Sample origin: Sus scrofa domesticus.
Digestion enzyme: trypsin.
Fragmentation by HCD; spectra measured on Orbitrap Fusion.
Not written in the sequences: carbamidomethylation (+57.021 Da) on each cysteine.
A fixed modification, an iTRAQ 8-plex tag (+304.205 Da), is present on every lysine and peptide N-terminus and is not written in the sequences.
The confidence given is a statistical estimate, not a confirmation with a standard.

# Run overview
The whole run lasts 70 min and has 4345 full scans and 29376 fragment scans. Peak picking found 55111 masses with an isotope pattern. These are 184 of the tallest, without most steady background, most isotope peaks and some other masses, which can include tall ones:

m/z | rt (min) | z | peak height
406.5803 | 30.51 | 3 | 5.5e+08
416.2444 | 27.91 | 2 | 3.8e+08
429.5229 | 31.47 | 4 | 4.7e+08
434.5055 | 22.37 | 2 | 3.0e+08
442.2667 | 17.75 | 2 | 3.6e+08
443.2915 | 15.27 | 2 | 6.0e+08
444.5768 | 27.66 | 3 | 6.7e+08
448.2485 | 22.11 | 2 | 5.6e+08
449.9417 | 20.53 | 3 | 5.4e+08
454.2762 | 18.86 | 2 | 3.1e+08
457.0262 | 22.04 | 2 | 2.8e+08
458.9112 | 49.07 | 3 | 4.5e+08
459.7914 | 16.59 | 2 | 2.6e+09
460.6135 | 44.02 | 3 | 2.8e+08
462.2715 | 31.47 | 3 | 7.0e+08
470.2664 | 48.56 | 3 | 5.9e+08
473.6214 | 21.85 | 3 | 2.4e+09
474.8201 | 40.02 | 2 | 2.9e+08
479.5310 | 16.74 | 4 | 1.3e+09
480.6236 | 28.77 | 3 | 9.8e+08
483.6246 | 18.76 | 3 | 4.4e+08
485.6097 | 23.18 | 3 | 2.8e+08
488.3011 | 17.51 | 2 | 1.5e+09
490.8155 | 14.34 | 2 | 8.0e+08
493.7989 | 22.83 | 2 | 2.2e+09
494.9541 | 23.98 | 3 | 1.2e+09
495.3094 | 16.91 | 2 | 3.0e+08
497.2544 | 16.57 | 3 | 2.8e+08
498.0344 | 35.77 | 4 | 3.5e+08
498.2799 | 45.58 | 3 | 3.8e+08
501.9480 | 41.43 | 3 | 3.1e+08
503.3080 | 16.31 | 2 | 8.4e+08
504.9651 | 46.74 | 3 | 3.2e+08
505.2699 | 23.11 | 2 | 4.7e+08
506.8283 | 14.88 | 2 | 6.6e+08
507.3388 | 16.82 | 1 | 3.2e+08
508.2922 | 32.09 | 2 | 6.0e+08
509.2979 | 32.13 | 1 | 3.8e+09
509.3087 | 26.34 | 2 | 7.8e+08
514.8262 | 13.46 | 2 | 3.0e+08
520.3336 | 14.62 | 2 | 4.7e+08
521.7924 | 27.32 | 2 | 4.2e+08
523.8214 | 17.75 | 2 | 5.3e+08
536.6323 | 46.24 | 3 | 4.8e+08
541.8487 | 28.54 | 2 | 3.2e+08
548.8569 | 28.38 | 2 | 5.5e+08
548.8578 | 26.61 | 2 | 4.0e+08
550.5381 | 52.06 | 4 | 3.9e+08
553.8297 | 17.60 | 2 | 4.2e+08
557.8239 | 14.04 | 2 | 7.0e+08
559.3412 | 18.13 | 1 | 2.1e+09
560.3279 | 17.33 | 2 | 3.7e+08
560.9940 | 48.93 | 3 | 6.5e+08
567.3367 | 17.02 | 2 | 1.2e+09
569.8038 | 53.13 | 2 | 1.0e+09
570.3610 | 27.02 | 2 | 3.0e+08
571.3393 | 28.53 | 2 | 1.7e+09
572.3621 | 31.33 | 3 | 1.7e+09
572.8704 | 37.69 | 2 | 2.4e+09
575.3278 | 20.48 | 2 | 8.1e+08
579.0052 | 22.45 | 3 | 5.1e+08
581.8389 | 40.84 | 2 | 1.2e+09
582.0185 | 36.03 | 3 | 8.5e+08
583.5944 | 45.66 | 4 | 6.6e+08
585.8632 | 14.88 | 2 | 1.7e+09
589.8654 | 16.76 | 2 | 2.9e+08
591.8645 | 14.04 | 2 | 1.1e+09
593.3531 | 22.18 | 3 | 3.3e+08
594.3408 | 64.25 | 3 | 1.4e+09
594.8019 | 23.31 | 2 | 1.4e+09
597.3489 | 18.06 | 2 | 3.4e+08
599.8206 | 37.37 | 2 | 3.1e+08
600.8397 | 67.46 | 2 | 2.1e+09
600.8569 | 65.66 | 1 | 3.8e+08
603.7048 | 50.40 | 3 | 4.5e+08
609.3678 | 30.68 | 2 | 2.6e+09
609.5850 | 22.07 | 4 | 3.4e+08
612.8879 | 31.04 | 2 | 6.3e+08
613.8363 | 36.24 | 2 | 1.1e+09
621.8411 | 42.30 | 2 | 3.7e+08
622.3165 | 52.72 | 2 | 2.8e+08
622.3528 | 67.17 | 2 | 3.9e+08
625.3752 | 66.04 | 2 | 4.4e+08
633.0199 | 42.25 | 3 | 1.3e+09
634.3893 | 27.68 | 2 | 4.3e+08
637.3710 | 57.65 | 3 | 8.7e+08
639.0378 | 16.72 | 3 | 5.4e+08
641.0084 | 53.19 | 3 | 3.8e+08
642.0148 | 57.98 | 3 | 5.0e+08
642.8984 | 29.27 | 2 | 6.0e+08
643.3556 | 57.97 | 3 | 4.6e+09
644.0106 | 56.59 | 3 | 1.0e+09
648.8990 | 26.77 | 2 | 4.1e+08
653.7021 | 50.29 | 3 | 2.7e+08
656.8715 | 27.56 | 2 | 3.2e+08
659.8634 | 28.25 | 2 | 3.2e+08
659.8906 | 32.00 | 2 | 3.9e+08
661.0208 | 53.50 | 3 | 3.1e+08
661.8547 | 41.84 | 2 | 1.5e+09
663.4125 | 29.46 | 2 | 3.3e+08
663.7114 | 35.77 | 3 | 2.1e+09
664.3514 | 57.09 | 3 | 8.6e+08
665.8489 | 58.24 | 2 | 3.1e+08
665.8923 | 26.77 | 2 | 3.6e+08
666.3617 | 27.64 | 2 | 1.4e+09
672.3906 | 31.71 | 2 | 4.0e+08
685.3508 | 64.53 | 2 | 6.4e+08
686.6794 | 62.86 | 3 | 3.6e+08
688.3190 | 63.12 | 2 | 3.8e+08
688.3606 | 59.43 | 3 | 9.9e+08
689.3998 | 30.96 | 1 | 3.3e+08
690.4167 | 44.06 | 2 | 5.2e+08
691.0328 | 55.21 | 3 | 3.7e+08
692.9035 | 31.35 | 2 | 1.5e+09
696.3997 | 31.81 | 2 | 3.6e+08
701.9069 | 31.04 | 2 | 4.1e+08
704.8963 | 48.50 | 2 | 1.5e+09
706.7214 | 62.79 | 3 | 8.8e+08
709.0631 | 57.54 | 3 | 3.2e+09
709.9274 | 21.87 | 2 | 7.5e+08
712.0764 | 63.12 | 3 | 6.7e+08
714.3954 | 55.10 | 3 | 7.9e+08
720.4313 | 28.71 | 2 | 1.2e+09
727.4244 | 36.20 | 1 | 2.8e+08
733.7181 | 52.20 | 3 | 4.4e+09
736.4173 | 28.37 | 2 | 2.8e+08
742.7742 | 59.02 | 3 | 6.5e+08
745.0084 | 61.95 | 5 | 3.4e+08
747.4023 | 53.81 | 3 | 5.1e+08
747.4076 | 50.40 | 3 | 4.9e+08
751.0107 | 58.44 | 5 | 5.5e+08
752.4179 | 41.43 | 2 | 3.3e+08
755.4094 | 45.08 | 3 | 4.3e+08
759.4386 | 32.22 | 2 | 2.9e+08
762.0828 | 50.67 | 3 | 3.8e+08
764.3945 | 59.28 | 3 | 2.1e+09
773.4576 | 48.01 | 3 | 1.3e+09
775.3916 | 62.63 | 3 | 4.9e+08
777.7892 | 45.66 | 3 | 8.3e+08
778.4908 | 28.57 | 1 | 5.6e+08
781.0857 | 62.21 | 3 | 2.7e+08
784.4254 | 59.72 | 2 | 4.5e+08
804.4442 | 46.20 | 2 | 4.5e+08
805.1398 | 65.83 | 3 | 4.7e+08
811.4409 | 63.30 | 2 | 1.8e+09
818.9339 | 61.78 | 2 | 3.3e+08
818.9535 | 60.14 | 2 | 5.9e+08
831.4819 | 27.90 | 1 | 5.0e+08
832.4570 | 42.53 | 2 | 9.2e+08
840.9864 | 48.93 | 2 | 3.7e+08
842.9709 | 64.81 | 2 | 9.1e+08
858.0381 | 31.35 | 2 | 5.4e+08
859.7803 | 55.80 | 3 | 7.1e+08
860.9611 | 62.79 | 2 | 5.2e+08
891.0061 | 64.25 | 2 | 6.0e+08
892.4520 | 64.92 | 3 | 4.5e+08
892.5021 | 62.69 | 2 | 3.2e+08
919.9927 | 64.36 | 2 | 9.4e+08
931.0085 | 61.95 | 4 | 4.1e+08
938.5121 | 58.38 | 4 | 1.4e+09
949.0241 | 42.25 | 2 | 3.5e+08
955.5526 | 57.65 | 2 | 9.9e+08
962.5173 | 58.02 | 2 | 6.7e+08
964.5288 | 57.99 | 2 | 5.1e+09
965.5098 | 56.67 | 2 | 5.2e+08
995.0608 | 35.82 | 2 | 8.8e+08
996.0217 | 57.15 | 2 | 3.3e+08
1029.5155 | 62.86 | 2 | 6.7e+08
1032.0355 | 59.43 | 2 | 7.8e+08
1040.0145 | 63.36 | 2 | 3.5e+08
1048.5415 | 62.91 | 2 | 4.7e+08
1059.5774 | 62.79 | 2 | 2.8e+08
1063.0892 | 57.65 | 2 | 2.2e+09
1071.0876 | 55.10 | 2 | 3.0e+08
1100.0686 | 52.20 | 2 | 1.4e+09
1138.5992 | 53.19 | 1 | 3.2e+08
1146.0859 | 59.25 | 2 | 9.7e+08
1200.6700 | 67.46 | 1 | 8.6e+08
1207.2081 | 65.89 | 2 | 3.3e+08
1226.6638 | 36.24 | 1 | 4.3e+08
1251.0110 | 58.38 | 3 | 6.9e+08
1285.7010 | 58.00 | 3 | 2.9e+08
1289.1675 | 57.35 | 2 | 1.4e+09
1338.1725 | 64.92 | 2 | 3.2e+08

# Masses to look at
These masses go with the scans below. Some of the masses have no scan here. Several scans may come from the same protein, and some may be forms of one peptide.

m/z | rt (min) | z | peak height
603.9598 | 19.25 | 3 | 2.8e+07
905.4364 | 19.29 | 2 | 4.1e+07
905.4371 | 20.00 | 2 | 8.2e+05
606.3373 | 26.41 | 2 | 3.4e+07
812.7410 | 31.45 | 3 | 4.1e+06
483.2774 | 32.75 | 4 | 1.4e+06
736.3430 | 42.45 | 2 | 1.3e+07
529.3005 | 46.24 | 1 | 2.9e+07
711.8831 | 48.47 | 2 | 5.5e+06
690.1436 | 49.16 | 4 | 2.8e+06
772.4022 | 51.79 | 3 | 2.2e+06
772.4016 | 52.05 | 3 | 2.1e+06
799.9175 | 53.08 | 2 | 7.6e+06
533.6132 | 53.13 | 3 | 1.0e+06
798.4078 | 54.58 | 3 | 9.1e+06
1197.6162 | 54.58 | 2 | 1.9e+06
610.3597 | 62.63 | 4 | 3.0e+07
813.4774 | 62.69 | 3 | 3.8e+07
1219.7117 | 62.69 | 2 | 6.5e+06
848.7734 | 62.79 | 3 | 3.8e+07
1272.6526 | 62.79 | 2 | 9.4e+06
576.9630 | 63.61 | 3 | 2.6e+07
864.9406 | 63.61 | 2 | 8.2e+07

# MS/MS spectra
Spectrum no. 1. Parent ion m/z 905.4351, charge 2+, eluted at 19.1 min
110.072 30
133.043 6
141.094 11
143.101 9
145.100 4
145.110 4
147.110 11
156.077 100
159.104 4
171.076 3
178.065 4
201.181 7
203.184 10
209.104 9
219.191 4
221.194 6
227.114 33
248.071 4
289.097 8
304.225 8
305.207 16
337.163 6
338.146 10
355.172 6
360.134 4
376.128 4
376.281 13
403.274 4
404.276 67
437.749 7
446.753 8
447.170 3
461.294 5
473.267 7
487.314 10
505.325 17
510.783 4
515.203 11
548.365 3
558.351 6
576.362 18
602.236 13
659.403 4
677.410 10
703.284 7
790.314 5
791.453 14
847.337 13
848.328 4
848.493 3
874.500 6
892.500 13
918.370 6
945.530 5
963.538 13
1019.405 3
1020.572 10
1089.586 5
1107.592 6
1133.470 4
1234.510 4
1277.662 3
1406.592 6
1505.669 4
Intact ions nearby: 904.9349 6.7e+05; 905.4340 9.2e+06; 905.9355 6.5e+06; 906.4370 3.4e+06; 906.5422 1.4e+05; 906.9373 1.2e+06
Suggested sequence: VTATNTAGSTSCQAH
Assignment confidence: firm, 99%
Marked peaks: 110.072 -> immonium H; 133.043 -> immonium C(cam); 156.077 -> y1; 209.104 -> y2-H2O; 227.114 -> y2; 248.071 -> internal SC; 289.097 -> internal CQ; 337.163 -> y3-H2O; 338.146 -> y3-NH3; 355.172 -> y3; 360.134 -> internal CQA; 376.128 -> internal SCQ; 376.281 -> a1; 404.276 -> b1; 487.314 -> b2-H2O; 505.325 -> b2; 515.203 -> y4; 548.365 -> a3; 558.351 -> b3-H2O; 576.362 -> b3; 602.236 -> y5; 659.403 -> b4-H2O; 677.410 -> b4; 703.284 -> y6; 790.314 -> y7; 791.453 -> b5; 847.337 -> y8; 874.500 -> b6-H2O; 892.500 -> b6; 918.370 -> y9; 945.530 -> b7-H2O; 963.538 -> b7; 1019.405 -> y10; 1020.572 -> b8; 1089.586 -> b9-H2O; 1107.592 -> b9; 1133.470 -> y11; 1234.510 -> y12; 1277.662 -> b11-H2O; 1406.592 -> y14

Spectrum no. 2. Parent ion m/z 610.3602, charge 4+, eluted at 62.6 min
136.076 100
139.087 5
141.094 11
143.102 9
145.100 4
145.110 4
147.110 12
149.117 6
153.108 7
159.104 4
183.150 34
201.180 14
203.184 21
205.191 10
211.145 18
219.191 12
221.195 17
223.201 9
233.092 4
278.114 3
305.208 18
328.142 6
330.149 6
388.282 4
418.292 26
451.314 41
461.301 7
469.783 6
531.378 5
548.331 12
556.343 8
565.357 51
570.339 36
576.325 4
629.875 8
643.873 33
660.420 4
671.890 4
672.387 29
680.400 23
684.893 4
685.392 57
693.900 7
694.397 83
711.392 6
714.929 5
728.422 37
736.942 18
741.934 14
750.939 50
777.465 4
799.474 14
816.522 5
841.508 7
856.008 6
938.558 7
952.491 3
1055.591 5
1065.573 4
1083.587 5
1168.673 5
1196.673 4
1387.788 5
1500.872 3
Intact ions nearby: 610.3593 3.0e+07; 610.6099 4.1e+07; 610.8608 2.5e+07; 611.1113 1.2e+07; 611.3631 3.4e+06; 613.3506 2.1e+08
Suggested sequence: LLERPPEFTLPLYNK
Assignment confidence: firm, 99%
Marked peaks: 136.076 -> immonium Y; 183.150 -> internal LP-CO; 211.145 -> internal LP; 278.114 -> internal YN; 418.292 -> b1; 451.314 -> y1; 469.783 -> y5^2; 531.378 -> b2; 548.331 -> y2-NH3; 565.357 -> y2; 570.339 -> b7^2; 643.873 -> b8^2; 660.420 -> b3; 685.392 -> b9-H2O^2; 694.397 -> b9^2; 711.392 -> y3-NH3; 728.422 -> y3; 741.934 -> b10-H2O^2; 750.939 -> b10^2; 799.474 -> b11^2; 816.522 -> b4; 841.508 -> y4; 856.008 -> b12^2; 938.558 -> y5; 1387.788 -> b9; 1500.872 -> b10

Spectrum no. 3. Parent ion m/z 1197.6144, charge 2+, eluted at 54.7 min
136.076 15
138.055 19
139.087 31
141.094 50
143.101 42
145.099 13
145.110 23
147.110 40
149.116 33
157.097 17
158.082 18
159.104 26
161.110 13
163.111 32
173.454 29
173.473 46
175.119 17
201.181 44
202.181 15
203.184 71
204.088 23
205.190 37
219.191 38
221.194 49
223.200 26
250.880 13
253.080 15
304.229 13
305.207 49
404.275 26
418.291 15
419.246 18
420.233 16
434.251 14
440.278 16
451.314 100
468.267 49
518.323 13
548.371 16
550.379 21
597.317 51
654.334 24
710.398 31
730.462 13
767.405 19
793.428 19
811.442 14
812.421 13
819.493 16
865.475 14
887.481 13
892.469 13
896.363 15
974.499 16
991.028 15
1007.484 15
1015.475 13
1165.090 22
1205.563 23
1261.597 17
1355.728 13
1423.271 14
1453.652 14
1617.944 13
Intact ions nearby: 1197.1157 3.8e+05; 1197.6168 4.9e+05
Suggested sequence: YEITYDDGVATM[Oxidation]YVK with an M+2 precursor
Assignment confidence: firm, 99%
Marked peaks: 136.076 -> immonium Y; 305.207 -> whole tag; 440.278 -> a1; 451.314 -> y1; 468.267 -> b1; 550.379 -> y2; 597.317 -> b2; 710.398 -> b3; 793.428 -> b4-H2O; 811.442 -> b4; 974.499 -> b5; 1261.597 -> b8

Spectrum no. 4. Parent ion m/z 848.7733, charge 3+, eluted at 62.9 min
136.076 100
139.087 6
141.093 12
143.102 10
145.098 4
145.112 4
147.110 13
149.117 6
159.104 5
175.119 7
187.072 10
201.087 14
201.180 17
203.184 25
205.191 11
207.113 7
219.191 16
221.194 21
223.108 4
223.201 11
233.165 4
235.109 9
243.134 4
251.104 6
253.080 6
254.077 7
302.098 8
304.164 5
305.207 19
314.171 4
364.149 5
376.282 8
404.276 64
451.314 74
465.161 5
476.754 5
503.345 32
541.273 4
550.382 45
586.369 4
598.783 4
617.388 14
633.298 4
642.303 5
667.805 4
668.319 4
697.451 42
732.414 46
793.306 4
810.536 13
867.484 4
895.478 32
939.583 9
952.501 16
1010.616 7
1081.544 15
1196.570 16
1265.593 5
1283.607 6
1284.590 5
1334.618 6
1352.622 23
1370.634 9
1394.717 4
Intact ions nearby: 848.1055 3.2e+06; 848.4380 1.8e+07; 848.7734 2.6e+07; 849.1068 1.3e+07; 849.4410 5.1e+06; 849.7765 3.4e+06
Suggested sequence: VVNDYGEDSSYAELFVK with an M+1 precursor
Assignment confidence: firm, 99%
Marked peaks: 136.076 -> immonium Y; 187.072 -> internal GE; 201.087 -> internal AE; 207.113 -> internal YA-CO; 223.108 -> internal SY-CO; 235.109 -> internal YA; 243.134 -> internal EL; 251.104 -> internal SY; 302.098 -> internal GED; 314.171 -> internal AEL; 364.149 -> internal YAE; 376.282 -> a1; 404.276 -> b1; 451.314 -> y1; 465.161 -> internal DYGE; 503.345 -> b2; 550.382 -> y2; 617.388 -> b3; 697.451 -> y3; 732.414 -> b4; 810.536 -> y4; 867.484 -> a5; 895.478 -> b5; 939.583 -> y5; 952.501 -> b6; 1010.616 -> y6; 1081.544 -> b7; 1196.570 -> b8; 1265.593 -> b9-H2O; 1283.607 -> b9; 1352.622 -> b10-H2O; 1370.634 -> b10

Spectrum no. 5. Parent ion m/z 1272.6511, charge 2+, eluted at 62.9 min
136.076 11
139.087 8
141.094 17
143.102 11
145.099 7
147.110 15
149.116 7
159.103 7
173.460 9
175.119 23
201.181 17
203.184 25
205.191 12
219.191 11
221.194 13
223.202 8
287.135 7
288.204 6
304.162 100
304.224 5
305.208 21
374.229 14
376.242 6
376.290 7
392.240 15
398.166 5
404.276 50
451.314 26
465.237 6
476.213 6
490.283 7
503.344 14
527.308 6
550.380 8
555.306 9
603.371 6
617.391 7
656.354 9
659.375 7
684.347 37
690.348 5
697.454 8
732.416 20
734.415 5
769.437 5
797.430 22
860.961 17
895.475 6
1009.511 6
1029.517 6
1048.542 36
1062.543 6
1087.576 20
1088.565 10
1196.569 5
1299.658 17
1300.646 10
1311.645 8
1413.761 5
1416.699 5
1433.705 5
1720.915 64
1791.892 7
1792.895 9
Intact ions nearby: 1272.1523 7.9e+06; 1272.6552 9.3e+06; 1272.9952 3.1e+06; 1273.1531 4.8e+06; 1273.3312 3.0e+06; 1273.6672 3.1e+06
Suggested sequence: VVNDYGEDSSYAELFVK with an M+1 precursor
Assignment confidence: firm, 99%
Marked peaks: 136.076 -> immonium Y; 305.208 -> whole tag; 376.290 -> a1; 404.276 -> b1; 451.314 -> y1; 503.344 -> b2; 550.380 -> y2; 617.391 -> b3; 697.454 -> y3; 732.416 -> b4; 895.475 -> b5; 1196.569 -> b8

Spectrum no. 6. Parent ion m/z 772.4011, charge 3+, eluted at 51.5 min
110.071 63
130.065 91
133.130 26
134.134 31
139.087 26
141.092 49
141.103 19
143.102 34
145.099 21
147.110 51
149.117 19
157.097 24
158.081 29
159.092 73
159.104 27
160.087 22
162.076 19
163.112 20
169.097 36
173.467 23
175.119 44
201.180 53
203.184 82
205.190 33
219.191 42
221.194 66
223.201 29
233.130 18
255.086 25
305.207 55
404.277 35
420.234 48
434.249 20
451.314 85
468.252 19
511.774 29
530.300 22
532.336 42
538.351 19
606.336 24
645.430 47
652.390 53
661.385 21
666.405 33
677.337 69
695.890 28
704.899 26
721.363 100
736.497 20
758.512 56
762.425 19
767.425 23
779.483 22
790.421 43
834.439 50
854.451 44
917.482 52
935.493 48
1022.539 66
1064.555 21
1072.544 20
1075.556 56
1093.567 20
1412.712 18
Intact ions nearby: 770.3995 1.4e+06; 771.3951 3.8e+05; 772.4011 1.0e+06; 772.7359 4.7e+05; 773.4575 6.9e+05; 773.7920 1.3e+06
Suggested sequence: DSVN[Deamidated]LTWTAPASDGGSK
Assignment confidence: firm, 99%
Marked peaks: 159.092 -> immonium W; 420.234 -> b1; 451.314 -> y1; 511.774 -> y8^2; 538.351 -> y2; 606.336 -> b3; 652.390 -> y4; 721.363 -> b4; 767.425 -> y5; 834.439 -> b5; 854.451 -> y6; 917.482 -> b6-H2O; 935.493 -> b6; 1022.539 -> y8; 1075.556 -> y9-H2O; 1093.567 -> y9

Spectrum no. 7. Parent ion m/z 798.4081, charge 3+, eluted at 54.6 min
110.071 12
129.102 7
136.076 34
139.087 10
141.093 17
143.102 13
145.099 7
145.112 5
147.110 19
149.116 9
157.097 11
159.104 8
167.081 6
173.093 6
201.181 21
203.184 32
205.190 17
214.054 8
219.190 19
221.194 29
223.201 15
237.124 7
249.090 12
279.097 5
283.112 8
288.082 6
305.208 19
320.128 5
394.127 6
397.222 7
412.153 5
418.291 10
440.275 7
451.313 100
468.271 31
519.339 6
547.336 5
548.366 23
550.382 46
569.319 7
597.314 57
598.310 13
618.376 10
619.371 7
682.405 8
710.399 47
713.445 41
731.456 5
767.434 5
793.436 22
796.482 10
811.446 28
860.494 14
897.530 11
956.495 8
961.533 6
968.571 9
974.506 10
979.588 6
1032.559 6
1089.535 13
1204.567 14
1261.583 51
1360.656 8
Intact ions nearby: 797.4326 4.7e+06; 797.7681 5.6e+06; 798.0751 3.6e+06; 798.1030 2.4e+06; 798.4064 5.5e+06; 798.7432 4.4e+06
Suggested sequence: YEITYDDGVATM[Oxidation]YVK with an M+1 precursor
Assignment confidence: firm, 99%
Marked peaks: 129.102 -> internal GV-CO; 136.076 -> immonium Y; 157.097 -> internal GV; 173.093 -> internal AT; 249.090 -> internal TM[Oxidation]; 279.097 -> internal YD; 288.082 -> internal DDG; 320.128 -> internal ATM[Oxidation]; 412.153 -> internal TM[Oxidation]Y; 440.275 -> a1; 451.313 -> y1; 468.271 -> b1; 550.382 -> y2; 569.319 -> a2; 597.314 -> b2; 682.405 -> a3; 710.399 -> b3; 713.445 -> y3; 793.436 -> b4-H2O; 796.482 -> y4-CH4SO; 811.446 -> b4; 860.494 -> y4; 897.530 -> y5-CH4SO; 956.495 -> b5-H2O; 961.533 -> y5; 968.571 -> y6-CH4SO; 974.506 -> b5; 1032.559 -> y6; 1089.535 -> b6; 1204.567 -> b7; 1261.583 -> b8; 1360.656 -> b9

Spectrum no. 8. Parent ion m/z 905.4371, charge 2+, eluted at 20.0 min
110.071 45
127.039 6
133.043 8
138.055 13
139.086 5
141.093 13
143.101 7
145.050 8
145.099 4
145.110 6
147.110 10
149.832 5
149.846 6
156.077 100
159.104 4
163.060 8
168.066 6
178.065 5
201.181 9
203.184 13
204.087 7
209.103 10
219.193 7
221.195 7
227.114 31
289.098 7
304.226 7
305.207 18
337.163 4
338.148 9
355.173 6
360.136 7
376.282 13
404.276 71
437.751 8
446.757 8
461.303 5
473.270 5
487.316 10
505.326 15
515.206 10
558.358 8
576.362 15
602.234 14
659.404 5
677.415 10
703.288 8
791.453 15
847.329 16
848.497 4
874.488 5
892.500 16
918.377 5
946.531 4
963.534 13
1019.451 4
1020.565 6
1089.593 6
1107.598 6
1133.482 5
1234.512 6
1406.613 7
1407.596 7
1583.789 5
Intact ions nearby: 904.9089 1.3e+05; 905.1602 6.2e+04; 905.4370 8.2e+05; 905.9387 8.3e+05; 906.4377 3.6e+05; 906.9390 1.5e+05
Same precursor as scan 1. Shared peaks include that scan's y4, y5, y6, y8, y9, y11, y12 and y14.
Suggested sequence: VTATNTAGSTSCQAH
Assignment confidence: firm, 99%
Marked peaks: 110.071 -> immonium H; 133.043 -> immonium C(cam); 156.077 -> y1; 209.103 -> y2-H2O; 227.114 -> y2; 289.098 -> internal CQ; 337.163 -> y3-H2O; 338.148 -> y3-NH3; 355.173 -> y3; 360.136 -> internal CQA; 376.282 -> a1; 404.276 -> b1; 487.316 -> b2-H2O; 505.326 -> b2; 515.206 -> y4; 558.358 -> b3-H2O; 576.362 -> b3; 602.234 -> y5; 659.404 -> b4-H2O; 677.415 -> b4; 703.288 -> y6; 791.453 -> b5; 847.329 -> y8; 874.488 -> b6-H2O; 892.500 -> b6; 918.377 -> y9; 946.531 -> b7-NH3; 963.534 -> b7; 1020.565 -> b8; 1089.593 -> b9-H2O; 1107.598 -> b9; 1133.482 -> y11; 1234.512 -> y12; 1406.613 -> y14; 1583.789 -> b13

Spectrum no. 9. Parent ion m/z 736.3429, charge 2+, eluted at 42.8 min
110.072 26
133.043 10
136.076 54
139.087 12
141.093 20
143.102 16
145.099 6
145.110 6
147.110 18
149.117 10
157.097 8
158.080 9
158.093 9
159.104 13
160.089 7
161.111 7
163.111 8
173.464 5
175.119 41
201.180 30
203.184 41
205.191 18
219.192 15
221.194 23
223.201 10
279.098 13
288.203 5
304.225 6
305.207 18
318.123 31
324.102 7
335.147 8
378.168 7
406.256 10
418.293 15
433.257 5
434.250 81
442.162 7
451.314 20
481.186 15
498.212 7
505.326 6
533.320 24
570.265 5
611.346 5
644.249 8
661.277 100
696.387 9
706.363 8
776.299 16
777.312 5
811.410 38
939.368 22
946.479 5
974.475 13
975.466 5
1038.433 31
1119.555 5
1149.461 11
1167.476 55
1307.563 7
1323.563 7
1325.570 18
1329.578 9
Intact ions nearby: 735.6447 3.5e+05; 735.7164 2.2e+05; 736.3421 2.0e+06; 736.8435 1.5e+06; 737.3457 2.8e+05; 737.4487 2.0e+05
Suggested sequence: EVYDYYCR
Assignment confidence: firm, 99%
Marked peaks: 133.043 -> immonium C(cam); 136.076 -> immonium Y; 158.093 -> y1-NH3; 175.119 -> y1; 279.098 -> internal YD; 318.123 -> y2-NH3; 324.102 -> internal YC; 335.147 -> y2; 378.168 -> internal VYD; 406.256 -> a1; 434.250 -> b1; 442.162 -> internal YDY; 481.186 -> y3-NH3; 498.212 -> y3; 505.326 -> a2; 533.320 -> b2; 644.249 -> y4-NH3; 661.277 -> y4; 696.387 -> b3; 776.299 -> y5; 811.410 -> b4; 939.368 -> y6; 946.479 -> a5; 974.475 -> b5; 1038.433 -> y7

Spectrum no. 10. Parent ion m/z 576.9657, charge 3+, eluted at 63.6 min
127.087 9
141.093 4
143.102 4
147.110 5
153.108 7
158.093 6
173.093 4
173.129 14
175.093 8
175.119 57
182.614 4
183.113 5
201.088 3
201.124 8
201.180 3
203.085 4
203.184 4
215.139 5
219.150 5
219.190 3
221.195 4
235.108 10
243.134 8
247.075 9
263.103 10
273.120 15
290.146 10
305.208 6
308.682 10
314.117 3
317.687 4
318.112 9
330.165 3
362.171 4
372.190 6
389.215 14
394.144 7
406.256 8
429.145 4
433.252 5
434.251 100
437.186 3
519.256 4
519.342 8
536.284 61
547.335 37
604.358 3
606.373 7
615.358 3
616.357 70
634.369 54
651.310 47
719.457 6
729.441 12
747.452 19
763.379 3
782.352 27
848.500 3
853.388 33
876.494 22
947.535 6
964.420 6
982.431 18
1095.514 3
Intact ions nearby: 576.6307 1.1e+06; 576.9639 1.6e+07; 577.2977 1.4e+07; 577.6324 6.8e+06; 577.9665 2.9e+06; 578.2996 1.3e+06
Suggested sequence: EISLEAMDFVDR
Assignment confidence: firm, 99%
Marked peaks: 158.093 -> y1-NH3; 173.093 -> internal EA-CO; 173.129 -> internal IS-CO; 175.119 -> y1; 183.113 -> internal IS-H2O; 201.088 -> internal EA; 201.124 -> internal IS; 203.085 -> internal AM; 215.139 -> internal LE-CO; 235.108 -> internal DF-CO; 243.134 -> internal LE; 247.075 -> internal MD; 263.103 -> internal DF; 273.120 -> y2-NH3; 290.146 -> y2; 318.112 -> internal AMD; 330.165 -> internal SLE; 362.171 -> internal DFV; 372.190 -> y3-NH3; 389.215 -> y3; 394.144 -> internal MDF; 519.256 -> y4-NH3; 519.342 -> a2; 536.284 -> y4; 547.335 -> b2; 606.373 -> a3; 616.357 -> b3-H2O; 634.369 -> b3; 651.310 -> y5; 719.457 -> a4; 729.441 -> b4-H2O; 747.452 -> b4; 782.352 -> y6; 848.500 -> a5; 853.388 -> y7; 876.494 -> b5; 947.535 -> b6; 964.420 -> y8-H2O; 982.431 -> y8; 1095.514 -> y9

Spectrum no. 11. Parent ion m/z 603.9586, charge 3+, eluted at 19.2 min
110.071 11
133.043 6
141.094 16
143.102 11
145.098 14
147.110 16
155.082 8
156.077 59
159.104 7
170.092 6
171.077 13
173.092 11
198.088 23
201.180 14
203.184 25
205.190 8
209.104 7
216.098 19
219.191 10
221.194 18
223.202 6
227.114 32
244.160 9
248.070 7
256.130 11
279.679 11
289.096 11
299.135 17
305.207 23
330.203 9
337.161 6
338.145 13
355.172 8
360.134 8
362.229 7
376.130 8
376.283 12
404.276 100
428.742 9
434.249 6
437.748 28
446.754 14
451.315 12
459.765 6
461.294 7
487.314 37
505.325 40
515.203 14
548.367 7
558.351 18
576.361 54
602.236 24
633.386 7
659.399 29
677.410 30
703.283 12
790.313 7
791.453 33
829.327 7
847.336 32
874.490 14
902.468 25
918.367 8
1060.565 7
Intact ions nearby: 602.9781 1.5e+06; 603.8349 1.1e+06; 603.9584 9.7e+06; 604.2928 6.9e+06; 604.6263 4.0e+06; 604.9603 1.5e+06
Same neutral mass as scan 1, in a different charge state and at about the same time. The peaks in common include that scan's y2, y3, y4, y5, y6, y7, y8 and y9.
Suggested sequence: VTATNTAGSTSCQAH
Assignment confidence: firm, 99%
Marked peaks: 110.071 -> immonium H; 133.043 -> immonium C(cam); 145.098 -> internal TA-CO; 155.082 -> internal TA-H2O; 156.077 -> y1; 173.092 -> internal TA; 198.088 -> internal TN-H2O; 209.104 -> y2-H2O; 216.098 -> internal TN; 227.114 -> y2; 248.070 -> internal SC; 289.096 -> internal CQ; 337.161 -> y3-H2O; 338.145 -> y3-NH3; 355.172 -> y3; 360.134 -> internal CQA; 376.130 -> internal SCQ; 376.283 -> a1; 404.276 -> b1; 487.314 -> b2-H2O; 505.325 -> b2; 515.203 -> y4; 548.367 -> a3; 558.351 -> b3-H2O; 576.361 -> b3; 602.236 -> y5; 659.399 -> b4-H2O; 677.410 -> b4; 703.283 -> y6; 790.313 -> y7; 791.453 -> b5; 829.327 -> y8-H2O; 847.336 -> y8; 874.490 -> b6-H2O; 918.367 -> y9

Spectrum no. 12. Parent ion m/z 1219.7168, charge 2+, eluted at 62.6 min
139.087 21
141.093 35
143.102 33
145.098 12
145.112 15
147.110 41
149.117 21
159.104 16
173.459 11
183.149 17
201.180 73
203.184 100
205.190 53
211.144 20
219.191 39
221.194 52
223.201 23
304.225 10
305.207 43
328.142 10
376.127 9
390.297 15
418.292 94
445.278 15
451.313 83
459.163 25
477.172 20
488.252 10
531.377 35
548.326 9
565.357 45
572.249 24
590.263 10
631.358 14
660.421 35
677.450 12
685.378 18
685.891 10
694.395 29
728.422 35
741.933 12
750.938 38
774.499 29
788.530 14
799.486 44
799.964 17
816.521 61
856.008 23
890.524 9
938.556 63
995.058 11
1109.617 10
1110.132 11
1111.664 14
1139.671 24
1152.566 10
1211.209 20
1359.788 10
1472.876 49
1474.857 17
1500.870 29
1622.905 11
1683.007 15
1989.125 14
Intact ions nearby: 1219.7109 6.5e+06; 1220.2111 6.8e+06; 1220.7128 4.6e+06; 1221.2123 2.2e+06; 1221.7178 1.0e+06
The same neutral mass as scan 2, in a different charge state and at about the same time. Shared peaks include scan 2's b9^2, b10, b10^2, b12^2, y1, y2, y3 and y5.
Suggested sequence: LLERPPEFTLPLYNK
Assignment confidence: firm, 99%
Marked peaks: 183.149 -> internal LP-CO; 211.144 -> internal LP; 390.297 -> a1; 418.292 -> b1; 451.313 -> y1; 488.252 -> internal PLYN; 531.377 -> b2; 548.326 -> y2-NH3; 565.357 -> y2; 660.421 -> b3; 694.395 -> b9^2; 728.422 -> y3; 741.933 -> b10-H2O^2; 750.938 -> b10^2; 788.530 -> a4; 799.486 -> b4-NH3; 816.521 -> b4; 856.008 -> b12^2; 938.556 -> y5; 1139.671 -> b7; 1211.209 -> precursor-NH3^2; 1472.876 -> a10; 1500.870 -> b10; 1622.905 -> y11

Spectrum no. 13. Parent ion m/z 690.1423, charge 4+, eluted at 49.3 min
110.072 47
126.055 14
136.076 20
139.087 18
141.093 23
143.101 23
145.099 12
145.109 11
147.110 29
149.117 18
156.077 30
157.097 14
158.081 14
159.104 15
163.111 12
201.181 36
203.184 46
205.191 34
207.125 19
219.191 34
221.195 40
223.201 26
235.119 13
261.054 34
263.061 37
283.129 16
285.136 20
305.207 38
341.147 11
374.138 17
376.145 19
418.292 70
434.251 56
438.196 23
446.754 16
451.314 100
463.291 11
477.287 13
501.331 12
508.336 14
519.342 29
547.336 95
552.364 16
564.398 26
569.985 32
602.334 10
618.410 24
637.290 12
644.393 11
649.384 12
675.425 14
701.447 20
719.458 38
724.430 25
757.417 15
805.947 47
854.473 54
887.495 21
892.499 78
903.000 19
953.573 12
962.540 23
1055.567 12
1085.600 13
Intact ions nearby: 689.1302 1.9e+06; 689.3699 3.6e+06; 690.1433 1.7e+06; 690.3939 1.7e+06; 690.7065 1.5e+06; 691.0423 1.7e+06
Suggested sequence: LTVTPHPPPTDTTLRPMFK
Assignment confidence: firm, 99%
Marked peaks: 110.072 -> immonium H; 418.292 -> b1; 451.314 -> y1; 477.287 -> b6^2; 501.331 -> b2-H2O; 519.342 -> b2; 569.985 -> y12^3; 602.334 -> y13^3; 618.410 -> b3; 649.384 -> y8^2; 701.447 -> b4-H2O; 719.458 -> b4; 757.417 -> y10^2; 805.947 -> y11^2; 854.473 -> y12^2; 903.000 -> y13^2; 953.573 -> b6
Likely co-fragmented peptide: ELPPDQAQYCIK (3+), giving 547.336 -> b2; 564.398 -> y2; 644.393 -> b3; 724.430 -> y3; 887.495 -> y4; 1055.567 -> b7

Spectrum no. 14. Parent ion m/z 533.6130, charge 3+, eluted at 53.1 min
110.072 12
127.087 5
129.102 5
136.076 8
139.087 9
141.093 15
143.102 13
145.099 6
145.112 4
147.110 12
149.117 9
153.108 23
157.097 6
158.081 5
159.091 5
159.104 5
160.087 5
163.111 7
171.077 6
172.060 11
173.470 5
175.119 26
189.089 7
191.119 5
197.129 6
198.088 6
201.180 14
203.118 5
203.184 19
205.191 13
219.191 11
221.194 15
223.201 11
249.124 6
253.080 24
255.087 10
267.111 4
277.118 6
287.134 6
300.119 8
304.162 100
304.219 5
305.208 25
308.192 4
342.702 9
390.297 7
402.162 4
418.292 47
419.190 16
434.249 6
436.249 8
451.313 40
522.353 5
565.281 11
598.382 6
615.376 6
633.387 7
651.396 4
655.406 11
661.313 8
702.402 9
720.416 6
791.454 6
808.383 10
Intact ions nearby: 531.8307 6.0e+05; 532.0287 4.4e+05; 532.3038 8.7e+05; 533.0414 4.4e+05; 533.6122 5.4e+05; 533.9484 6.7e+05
Suggested sequence: INTSAFELN[Deamidated]ER
Assignment confidence: firm, 99%
Marked peaks: 175.119 -> y1; 287.134 -> y2-NH3; 304.162 -> y2; 390.297 -> a1; 402.162 -> y3-NH3; 418.292 -> b1; 419.190 -> y3; 615.376 -> b3-H2O; 633.387 -> b3; 661.313 -> y5; 702.402 -> b4-H2O; 720.416 -> b4; 791.454 -> b5; 808.383 -> y6

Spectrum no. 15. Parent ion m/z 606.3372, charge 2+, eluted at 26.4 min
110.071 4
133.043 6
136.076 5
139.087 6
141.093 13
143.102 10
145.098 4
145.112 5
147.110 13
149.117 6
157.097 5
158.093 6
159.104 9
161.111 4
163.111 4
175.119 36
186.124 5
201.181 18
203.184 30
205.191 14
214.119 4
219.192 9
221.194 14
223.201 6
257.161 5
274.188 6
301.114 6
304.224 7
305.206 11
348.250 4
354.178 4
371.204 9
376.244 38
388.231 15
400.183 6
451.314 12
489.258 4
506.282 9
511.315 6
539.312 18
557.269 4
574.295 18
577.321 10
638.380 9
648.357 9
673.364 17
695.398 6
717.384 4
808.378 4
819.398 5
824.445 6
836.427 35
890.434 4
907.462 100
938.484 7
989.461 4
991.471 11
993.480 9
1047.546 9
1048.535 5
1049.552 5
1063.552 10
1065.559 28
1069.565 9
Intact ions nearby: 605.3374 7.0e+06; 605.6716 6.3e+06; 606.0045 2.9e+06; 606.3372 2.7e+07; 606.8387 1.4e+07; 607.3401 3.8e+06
Suggested sequence: AYVGENVR
Assignment confidence: firm, 99%
Marked peaks: 136.076 -> immonium Y; 158.093 -> y1-NH3; 175.119 -> y1; 257.161 -> y2-NH3; 274.188 -> y2; 301.114 -> internal GEN; 348.250 -> a1; 371.204 -> y3-NH3; 376.244 -> b1; 388.231 -> y3; 400.183 -> internal VGEN; 511.315 -> a2; 539.312 -> b2; 557.269 -> y5-NH3; 574.295 -> y5; 638.380 -> b3; 673.364 -> y6; 695.398 -> b4; 819.398 -> y7-NH3; 824.445 -> b5; 836.427 -> y7; 938.484 -> b6

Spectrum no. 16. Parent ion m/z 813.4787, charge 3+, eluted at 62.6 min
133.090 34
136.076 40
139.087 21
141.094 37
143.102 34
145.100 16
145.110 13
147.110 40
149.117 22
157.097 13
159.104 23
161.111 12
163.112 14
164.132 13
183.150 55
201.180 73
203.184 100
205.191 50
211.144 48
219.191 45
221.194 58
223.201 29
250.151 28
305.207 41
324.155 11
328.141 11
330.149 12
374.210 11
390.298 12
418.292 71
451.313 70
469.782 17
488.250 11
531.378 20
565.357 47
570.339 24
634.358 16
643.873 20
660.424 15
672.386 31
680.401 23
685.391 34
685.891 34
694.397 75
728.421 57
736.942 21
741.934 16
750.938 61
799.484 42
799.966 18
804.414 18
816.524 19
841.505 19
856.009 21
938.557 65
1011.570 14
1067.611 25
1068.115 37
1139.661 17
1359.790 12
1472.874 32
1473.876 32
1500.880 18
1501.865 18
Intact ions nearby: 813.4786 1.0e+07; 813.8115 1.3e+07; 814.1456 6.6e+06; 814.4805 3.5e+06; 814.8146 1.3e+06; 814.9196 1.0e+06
The same neutral mass as scan 2, in a different charge state and at about the same time. Recurring here: scan 2's b10^2, b12^2, y1, y2, y3, y4, y5 and y5^2.
Suggested sequence: LLERPPEFTLPLYNK
Assignment confidence: firm, 99%
Marked peaks: 136.076 -> immonium Y; 183.150 -> internal LP-CO; 211.144 -> internal LP; 324.155 -> internal PPE; 390.298 -> a1; 418.292 -> b1; 451.313 -> y1; 469.782 -> y5^2; 488.250 -> internal PLYN; 531.378 -> b2; 565.357 -> y2; 570.339 -> b7^2; 643.873 -> b8^2; 660.424 -> b3; 685.391 -> b9-H2O^2; 685.891 -> b9-NH3^2; 694.397 -> b9^2; 728.421 -> y3; 741.934 -> b10-H2O^2; 750.938 -> b10^2; 799.484 -> b4-NH3; 816.524 -> b4; 841.505 -> y4; 856.009 -> b12^2; 938.557 -> y5; 1139.661 -> b7; 1472.874 -> a10; 1473.876 -> a10+i; 1500.880 -> b10

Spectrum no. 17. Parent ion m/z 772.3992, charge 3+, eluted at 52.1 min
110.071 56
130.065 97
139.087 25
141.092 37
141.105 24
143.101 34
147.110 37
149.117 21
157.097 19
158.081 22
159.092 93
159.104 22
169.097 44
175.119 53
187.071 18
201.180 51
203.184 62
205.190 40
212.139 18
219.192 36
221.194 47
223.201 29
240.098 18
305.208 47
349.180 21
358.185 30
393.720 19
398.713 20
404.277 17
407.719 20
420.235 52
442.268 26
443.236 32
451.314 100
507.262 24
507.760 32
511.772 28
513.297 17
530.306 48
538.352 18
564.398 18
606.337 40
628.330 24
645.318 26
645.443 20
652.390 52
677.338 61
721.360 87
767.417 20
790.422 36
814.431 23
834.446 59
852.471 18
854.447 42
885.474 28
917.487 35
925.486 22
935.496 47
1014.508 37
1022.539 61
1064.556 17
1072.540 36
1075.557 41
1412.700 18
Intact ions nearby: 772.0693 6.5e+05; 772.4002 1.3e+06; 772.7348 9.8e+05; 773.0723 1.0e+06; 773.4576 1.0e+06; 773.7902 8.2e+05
The same precursor as scan 6. Recurring here: that scan's b6, y1, y2, y4, y5, y6, y8 and y8^2.
Suggested sequence: DSVN[Deamidated]LTWTAPASDGGSK
Assignment confidence: firm, 99%
Marked peaks: 159.092 -> immonium W; 420.235 -> b1; 451.314 -> y1; 511.772 -> y8^2; 538.352 -> y2; 606.337 -> b3; 652.390 -> y4; 721.360 -> b4; 767.417 -> y5; 834.446 -> b5; 854.447 -> y6; 917.487 -> b6-H2O; 925.486 -> y7; 935.496 -> b6; 1022.539 -> y8; 1075.557 -> y9-H2O

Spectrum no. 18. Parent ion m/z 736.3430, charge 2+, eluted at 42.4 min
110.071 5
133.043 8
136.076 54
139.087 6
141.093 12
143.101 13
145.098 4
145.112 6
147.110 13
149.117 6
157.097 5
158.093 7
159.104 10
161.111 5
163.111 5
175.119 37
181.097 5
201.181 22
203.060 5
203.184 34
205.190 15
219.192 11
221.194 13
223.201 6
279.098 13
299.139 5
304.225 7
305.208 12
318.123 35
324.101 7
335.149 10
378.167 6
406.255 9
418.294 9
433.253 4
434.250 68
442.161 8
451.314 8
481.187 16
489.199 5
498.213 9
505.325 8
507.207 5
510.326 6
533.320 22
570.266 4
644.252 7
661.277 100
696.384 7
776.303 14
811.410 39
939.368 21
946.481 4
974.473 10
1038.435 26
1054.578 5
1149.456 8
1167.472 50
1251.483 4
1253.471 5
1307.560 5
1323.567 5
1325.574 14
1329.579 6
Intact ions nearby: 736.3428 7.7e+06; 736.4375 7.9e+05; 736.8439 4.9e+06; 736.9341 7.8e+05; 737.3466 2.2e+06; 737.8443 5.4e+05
The same precursor as scan 9 and at about the same time. Shared peaks include scan 9's b5, y1, y2, y3, y4, y5, y6 and y7.
Suggested sequence: EVYDYYCR
Assignment confidence: firm, 99%
Marked peaks: 133.043 -> immonium C(cam); 136.076 -> immonium Y; 158.093 -> y1-NH3; 175.119 -> y1; 279.098 -> internal YD; 318.123 -> y2-NH3; 324.101 -> internal YC; 335.149 -> y2; 378.167 -> internal VYD; 406.255 -> a1; 434.250 -> b1; 442.161 -> internal YDY; 481.187 -> y3-NH3; 498.213 -> y3; 505.325 -> a2; 533.320 -> b2; 644.252 -> y4-NH3; 661.277 -> y4; 696.384 -> b3; 776.303 -> y5; 811.410 -> b4; 939.368 -> y6; 946.481 -> a5; 974.473 -> b5; 1038.435 -> y7

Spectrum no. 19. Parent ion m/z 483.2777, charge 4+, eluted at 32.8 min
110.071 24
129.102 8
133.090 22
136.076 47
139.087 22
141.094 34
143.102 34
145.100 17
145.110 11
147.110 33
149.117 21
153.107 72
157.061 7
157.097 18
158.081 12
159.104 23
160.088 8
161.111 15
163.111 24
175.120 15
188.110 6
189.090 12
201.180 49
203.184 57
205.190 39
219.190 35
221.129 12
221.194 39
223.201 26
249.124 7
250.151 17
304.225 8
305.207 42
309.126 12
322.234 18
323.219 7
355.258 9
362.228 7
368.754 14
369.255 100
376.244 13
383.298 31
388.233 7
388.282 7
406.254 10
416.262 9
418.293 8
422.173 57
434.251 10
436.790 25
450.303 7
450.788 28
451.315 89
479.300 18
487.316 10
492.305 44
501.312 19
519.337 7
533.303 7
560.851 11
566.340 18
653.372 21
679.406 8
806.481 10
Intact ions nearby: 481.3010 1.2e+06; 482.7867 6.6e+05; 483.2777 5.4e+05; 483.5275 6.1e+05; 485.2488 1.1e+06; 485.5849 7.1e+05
Suggested sequence: KYTFESDK
Assignment confidence: firm, 99%
Marked peaks: 136.076 -> immonium Y; 305.207 -> whole tag; 369.255 -> b1^2; 450.788 -> b2^2; 451.315 -> y1; 492.305 -> b3-H2O^2; 501.312 -> b3^2; 566.340 -> y2; 653.372 -> y3

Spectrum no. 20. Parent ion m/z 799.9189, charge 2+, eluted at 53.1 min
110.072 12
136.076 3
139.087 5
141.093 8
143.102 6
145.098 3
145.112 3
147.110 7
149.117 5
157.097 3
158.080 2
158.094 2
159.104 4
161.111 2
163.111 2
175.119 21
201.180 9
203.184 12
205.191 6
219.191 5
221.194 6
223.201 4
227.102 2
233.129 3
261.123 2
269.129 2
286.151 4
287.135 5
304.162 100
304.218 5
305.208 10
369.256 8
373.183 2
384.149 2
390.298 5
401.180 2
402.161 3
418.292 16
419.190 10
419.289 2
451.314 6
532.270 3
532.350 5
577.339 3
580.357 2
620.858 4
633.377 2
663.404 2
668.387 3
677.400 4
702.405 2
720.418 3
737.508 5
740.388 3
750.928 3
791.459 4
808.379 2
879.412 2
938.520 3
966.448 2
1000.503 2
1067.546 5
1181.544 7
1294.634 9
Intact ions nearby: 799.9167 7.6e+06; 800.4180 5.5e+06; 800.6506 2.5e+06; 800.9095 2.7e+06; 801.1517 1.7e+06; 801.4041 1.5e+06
The same neutral mass as scan 14, in a different charge state and at about the same time. Shared peaks include that scan's b1, b3, b4, b5, y1, y2, y3 and y6.
Suggested sequence: INTSAFELN[Deamidated]ER
Assignment confidence: firm, 99%
Marked peaks: 158.094 -> y1-NH3; 175.119 -> y1; 286.151 -> y2-H2O; 287.135 -> y2-NH3; 304.162 -> y2; 390.298 -> a1; 401.180 -> y3-H2O; 402.161 -> y3-NH3; 418.292 -> b1; 419.190 -> y3; 532.270 -> y4; 532.350 -> b2; 633.377 -> b3; 702.405 -> b4-H2O; 720.418 -> b4; 791.459 -> b5; 808.379 -> y6; 879.412 -> y7; 938.520 -> b6; 966.448 -> y8; 1181.544 -> y10

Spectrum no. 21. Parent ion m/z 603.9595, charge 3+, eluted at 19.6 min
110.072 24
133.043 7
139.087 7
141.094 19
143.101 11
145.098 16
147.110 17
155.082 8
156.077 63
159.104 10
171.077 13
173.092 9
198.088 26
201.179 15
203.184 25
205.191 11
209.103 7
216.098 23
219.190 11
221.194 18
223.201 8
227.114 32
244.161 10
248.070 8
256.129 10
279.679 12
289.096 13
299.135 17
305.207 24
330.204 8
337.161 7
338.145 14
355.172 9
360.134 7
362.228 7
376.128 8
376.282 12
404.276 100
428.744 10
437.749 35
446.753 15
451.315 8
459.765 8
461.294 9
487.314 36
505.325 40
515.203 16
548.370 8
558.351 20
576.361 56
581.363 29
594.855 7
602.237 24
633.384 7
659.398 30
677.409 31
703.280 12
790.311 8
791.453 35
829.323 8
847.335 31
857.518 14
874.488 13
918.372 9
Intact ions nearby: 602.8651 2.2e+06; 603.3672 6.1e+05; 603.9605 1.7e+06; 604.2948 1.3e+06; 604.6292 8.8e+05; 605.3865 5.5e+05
The same neutral mass as scan 1, at another charge and at about the same time. Shared peaks include that scan's y2, y3, y4, y5, y6, y7, y8 and y9.
Suggested sequence: VTATNTAGSTSCQAH
Assignment confidence: firm, 99%
Marked peaks: 110.072 -> immonium H; 133.043 -> immonium C(cam); 145.098 -> internal TA-CO; 155.082 -> internal TA-H2O; 156.077 -> y1; 173.092 -> internal TA; 198.088 -> internal TN-H2O; 209.103 -> y2-H2O; 216.098 -> internal TN; 227.114 -> y2; 248.070 -> internal SC; 289.096 -> internal CQ; 337.161 -> y3-H2O; 338.145 -> y3-NH3; 355.172 -> y3; 360.134 -> internal CQA; 376.128 -> internal SCQ; 376.282 -> a1; 404.276 -> b1; 487.314 -> b2-H2O; 505.325 -> b2; 515.203 -> y4; 548.370 -> a3; 558.351 -> b3-H2O; 576.361 -> b3; 602.237 -> y5; 659.398 -> b4-H2O; 677.409 -> b4; 703.280 -> y6; 790.311 -> y7; 791.453 -> b5; 829.323 -> y8-H2O; 847.335 -> y8; 874.488 -> b6-H2O; 918.372 -> y9

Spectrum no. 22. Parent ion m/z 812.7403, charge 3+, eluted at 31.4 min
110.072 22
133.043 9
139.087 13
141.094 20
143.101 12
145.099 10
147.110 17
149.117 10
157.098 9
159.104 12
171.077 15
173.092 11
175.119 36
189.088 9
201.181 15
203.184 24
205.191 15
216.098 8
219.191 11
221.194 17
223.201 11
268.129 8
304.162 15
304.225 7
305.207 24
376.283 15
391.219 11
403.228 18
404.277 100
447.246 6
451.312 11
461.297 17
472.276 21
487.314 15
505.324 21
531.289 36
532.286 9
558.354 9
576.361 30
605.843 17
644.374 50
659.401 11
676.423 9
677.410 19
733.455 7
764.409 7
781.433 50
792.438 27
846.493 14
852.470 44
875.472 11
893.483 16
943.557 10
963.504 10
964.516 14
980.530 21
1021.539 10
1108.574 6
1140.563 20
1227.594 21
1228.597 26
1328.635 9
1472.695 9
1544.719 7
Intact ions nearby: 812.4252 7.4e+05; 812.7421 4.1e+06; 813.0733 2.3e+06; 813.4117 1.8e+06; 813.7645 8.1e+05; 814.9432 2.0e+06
Compared with scan 8, this peptide measures about 626.34 Da heavier. Recurring here: scan 8's b1, b2, b3 and b4.
Suggested sequence: VTATN[Deamidated]TAGSTSCQAHLQVER
Assignment confidence: firm, 99%
Marked peaks: 110.072 -> immonium H; 133.043 -> immonium C(cam); 145.099 -> internal TA-CO; 171.077 -> internal ST-H2O; 173.092 -> internal TA; 175.119 -> y1; 189.088 -> internal ST; 216.098 -> internal AGS; 304.162 -> y2; 376.283 -> a1; 391.219 -> y6^2; 403.228 -> y3; 404.277 -> b1; 487.314 -> b2-H2O; 505.324 -> b2; 531.289 -> y4; 558.354 -> b3-H2O; 576.361 -> b3; 644.374 -> y5; 659.401 -> b4-H2O; 677.410 -> b4; 764.409 -> y6-NH3; 781.433 -> y6; 792.438 -> b5; 852.470 -> y7; 875.472 -> b6-H2O; 893.483 -> b6; 963.504 -> y8-NH3; 964.516 -> b7; 980.530 -> y8; 1021.539 -> b8; 1108.574 -> b9; 1140.563 -> y9; 1227.594 -> y10; 1228.597 -> y10+i; 1328.635 -> y11; 1472.695 -> y13

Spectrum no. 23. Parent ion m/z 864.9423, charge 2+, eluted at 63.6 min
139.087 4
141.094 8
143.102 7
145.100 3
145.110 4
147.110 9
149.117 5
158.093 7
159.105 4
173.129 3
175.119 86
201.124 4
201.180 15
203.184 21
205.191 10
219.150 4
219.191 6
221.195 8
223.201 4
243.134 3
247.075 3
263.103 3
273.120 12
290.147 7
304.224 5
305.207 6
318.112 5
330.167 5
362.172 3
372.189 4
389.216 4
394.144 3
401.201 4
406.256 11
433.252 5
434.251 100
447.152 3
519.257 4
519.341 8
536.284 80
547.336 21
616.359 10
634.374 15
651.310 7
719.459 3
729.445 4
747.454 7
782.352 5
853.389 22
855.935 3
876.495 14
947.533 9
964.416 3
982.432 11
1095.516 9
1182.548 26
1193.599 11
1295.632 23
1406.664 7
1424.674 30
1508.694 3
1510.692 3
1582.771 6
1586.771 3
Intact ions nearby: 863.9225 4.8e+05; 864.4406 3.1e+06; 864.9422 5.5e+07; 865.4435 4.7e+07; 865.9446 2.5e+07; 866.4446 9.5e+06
Same neutral mass as scan 10, at another charge and at about the same time. Shared peaks include scan 10's y2, y3, y4, y5, y6, y7, y8 and y9.
Suggested sequence: EISLEAMDFVDR
Assignment confidence: firm, 99%
Marked peaks: 158.093 -> y1-NH3; 173.129 -> internal IS-CO; 175.119 -> y1; 201.124 -> internal IS; 243.134 -> internal LE; 247.075 -> internal MD; 263.103 -> internal DF; 273.120 -> y2-NH3; 290.147 -> y2; 318.112 -> internal AMD; 330.167 -> internal SLE; 362.172 -> internal DFV; 372.189 -> y3-NH3; 389.216 -> y3; 394.144 -> internal MDF; 401.201 -> internal SLEA; 447.152 -> internal EAMD; 519.257 -> y4-NH3; 519.341 -> a2; 536.284 -> y4; 547.336 -> b2; 616.359 -> b3-H2O; 634.374 -> b3; 651.310 -> y5; 719.459 -> a4; 729.445 -> b4-H2O; 747.454 -> b4; 782.352 -> y6; 853.389 -> y7; 855.935 -> precursor-H2O^2; 876.495 -> b5; 947.533 -> b6; 964.416 -> y8-H2O; 982.432 -> y8; 1095.516 -> y9; 1182.548 -> y10; 1193.599 -> b8; 1295.632 -> y11

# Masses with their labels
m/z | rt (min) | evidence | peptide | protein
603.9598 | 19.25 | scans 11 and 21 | VTATNTAGSTSCQAH | Titin (A0A480SN35)
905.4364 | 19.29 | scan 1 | VTATNTAGSTSCQAH | Titin (A0A480SN35)
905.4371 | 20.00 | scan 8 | VTATNTAGSTSCQAH | Titin (A0A480SN35)
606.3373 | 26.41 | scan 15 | AYVGENVR | Titin (A0A480SN35)
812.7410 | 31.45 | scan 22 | VTATN[Deamidated]TAGSTSCQAHLQVER | Titin (A0A480SN35)
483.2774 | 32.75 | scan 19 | KYTFESDK | Titin (A0A480SN35)
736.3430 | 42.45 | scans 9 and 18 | EVYDYYCR | Titin (A0A480SN35)
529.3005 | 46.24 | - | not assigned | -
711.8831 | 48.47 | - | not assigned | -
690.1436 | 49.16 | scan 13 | LTVTPHPPPTDTTLRPMFK | Titin (A0A480SN35)
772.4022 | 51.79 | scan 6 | DSVN[Deamidated]LTWTAPASDGGSK | Titin (A0A480SN35)
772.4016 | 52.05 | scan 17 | DSVN[Deamidated]LTWTAPASDGGSK | Titin (A0A480SN35)
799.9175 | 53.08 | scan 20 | INTSAFELN[Deamidated]ER | Titin (A0A480SN35)
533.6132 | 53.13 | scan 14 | INTSAFELN[Deamidated]ER | Titin (A0A480SN35)
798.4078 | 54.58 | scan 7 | YEITYDDGVATM[Oxidation]YVK with an M+1 precursor | Titin (A0A480SN35)
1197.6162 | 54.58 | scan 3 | YEITYDDGVATM[Oxidation]YVK with an M+2 precursor | Titin (A0A480SN35)
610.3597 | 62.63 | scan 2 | LLERPPEFTLPLYNK | Titin (A0A480SN35)
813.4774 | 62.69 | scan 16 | LLERPPEFTLPLYNK | Titin (A0A480SN35)
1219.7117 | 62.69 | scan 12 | LLERPPEFTLPLYNK | Titin (A0A480SN35)
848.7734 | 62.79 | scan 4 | VVNDYGEDSSYAELFVK with an M+1 precursor | Titin (A0A480SN35)
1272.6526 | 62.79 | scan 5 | VVNDYGEDSSYAELFVK with an M+1 precursor | Titin (A0A480SN35)
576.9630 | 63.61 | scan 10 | EISLEAMDFVDR | Titin (A0A480SN35)
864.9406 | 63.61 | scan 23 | EISLEAMDFVDR | Titin (A0A480SN35)

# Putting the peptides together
- Scans 1, 2, 3, 4, 5, 6, 7, 8, 9, 10, 11, 12, 13, 14, 15, 16, 17, 18, 19, 20, 21, 22 and 23: 12 peptides of Titin (A0A480SN35). These scans cover residues 25911-25927, 26111-26121, 26248-26259, 26390-26404, 26418-26434, 26438-26445, 26460-26474, 26476-26483, 26513-26520, 26555-26573 and 26643-26662 of its 28113 residues.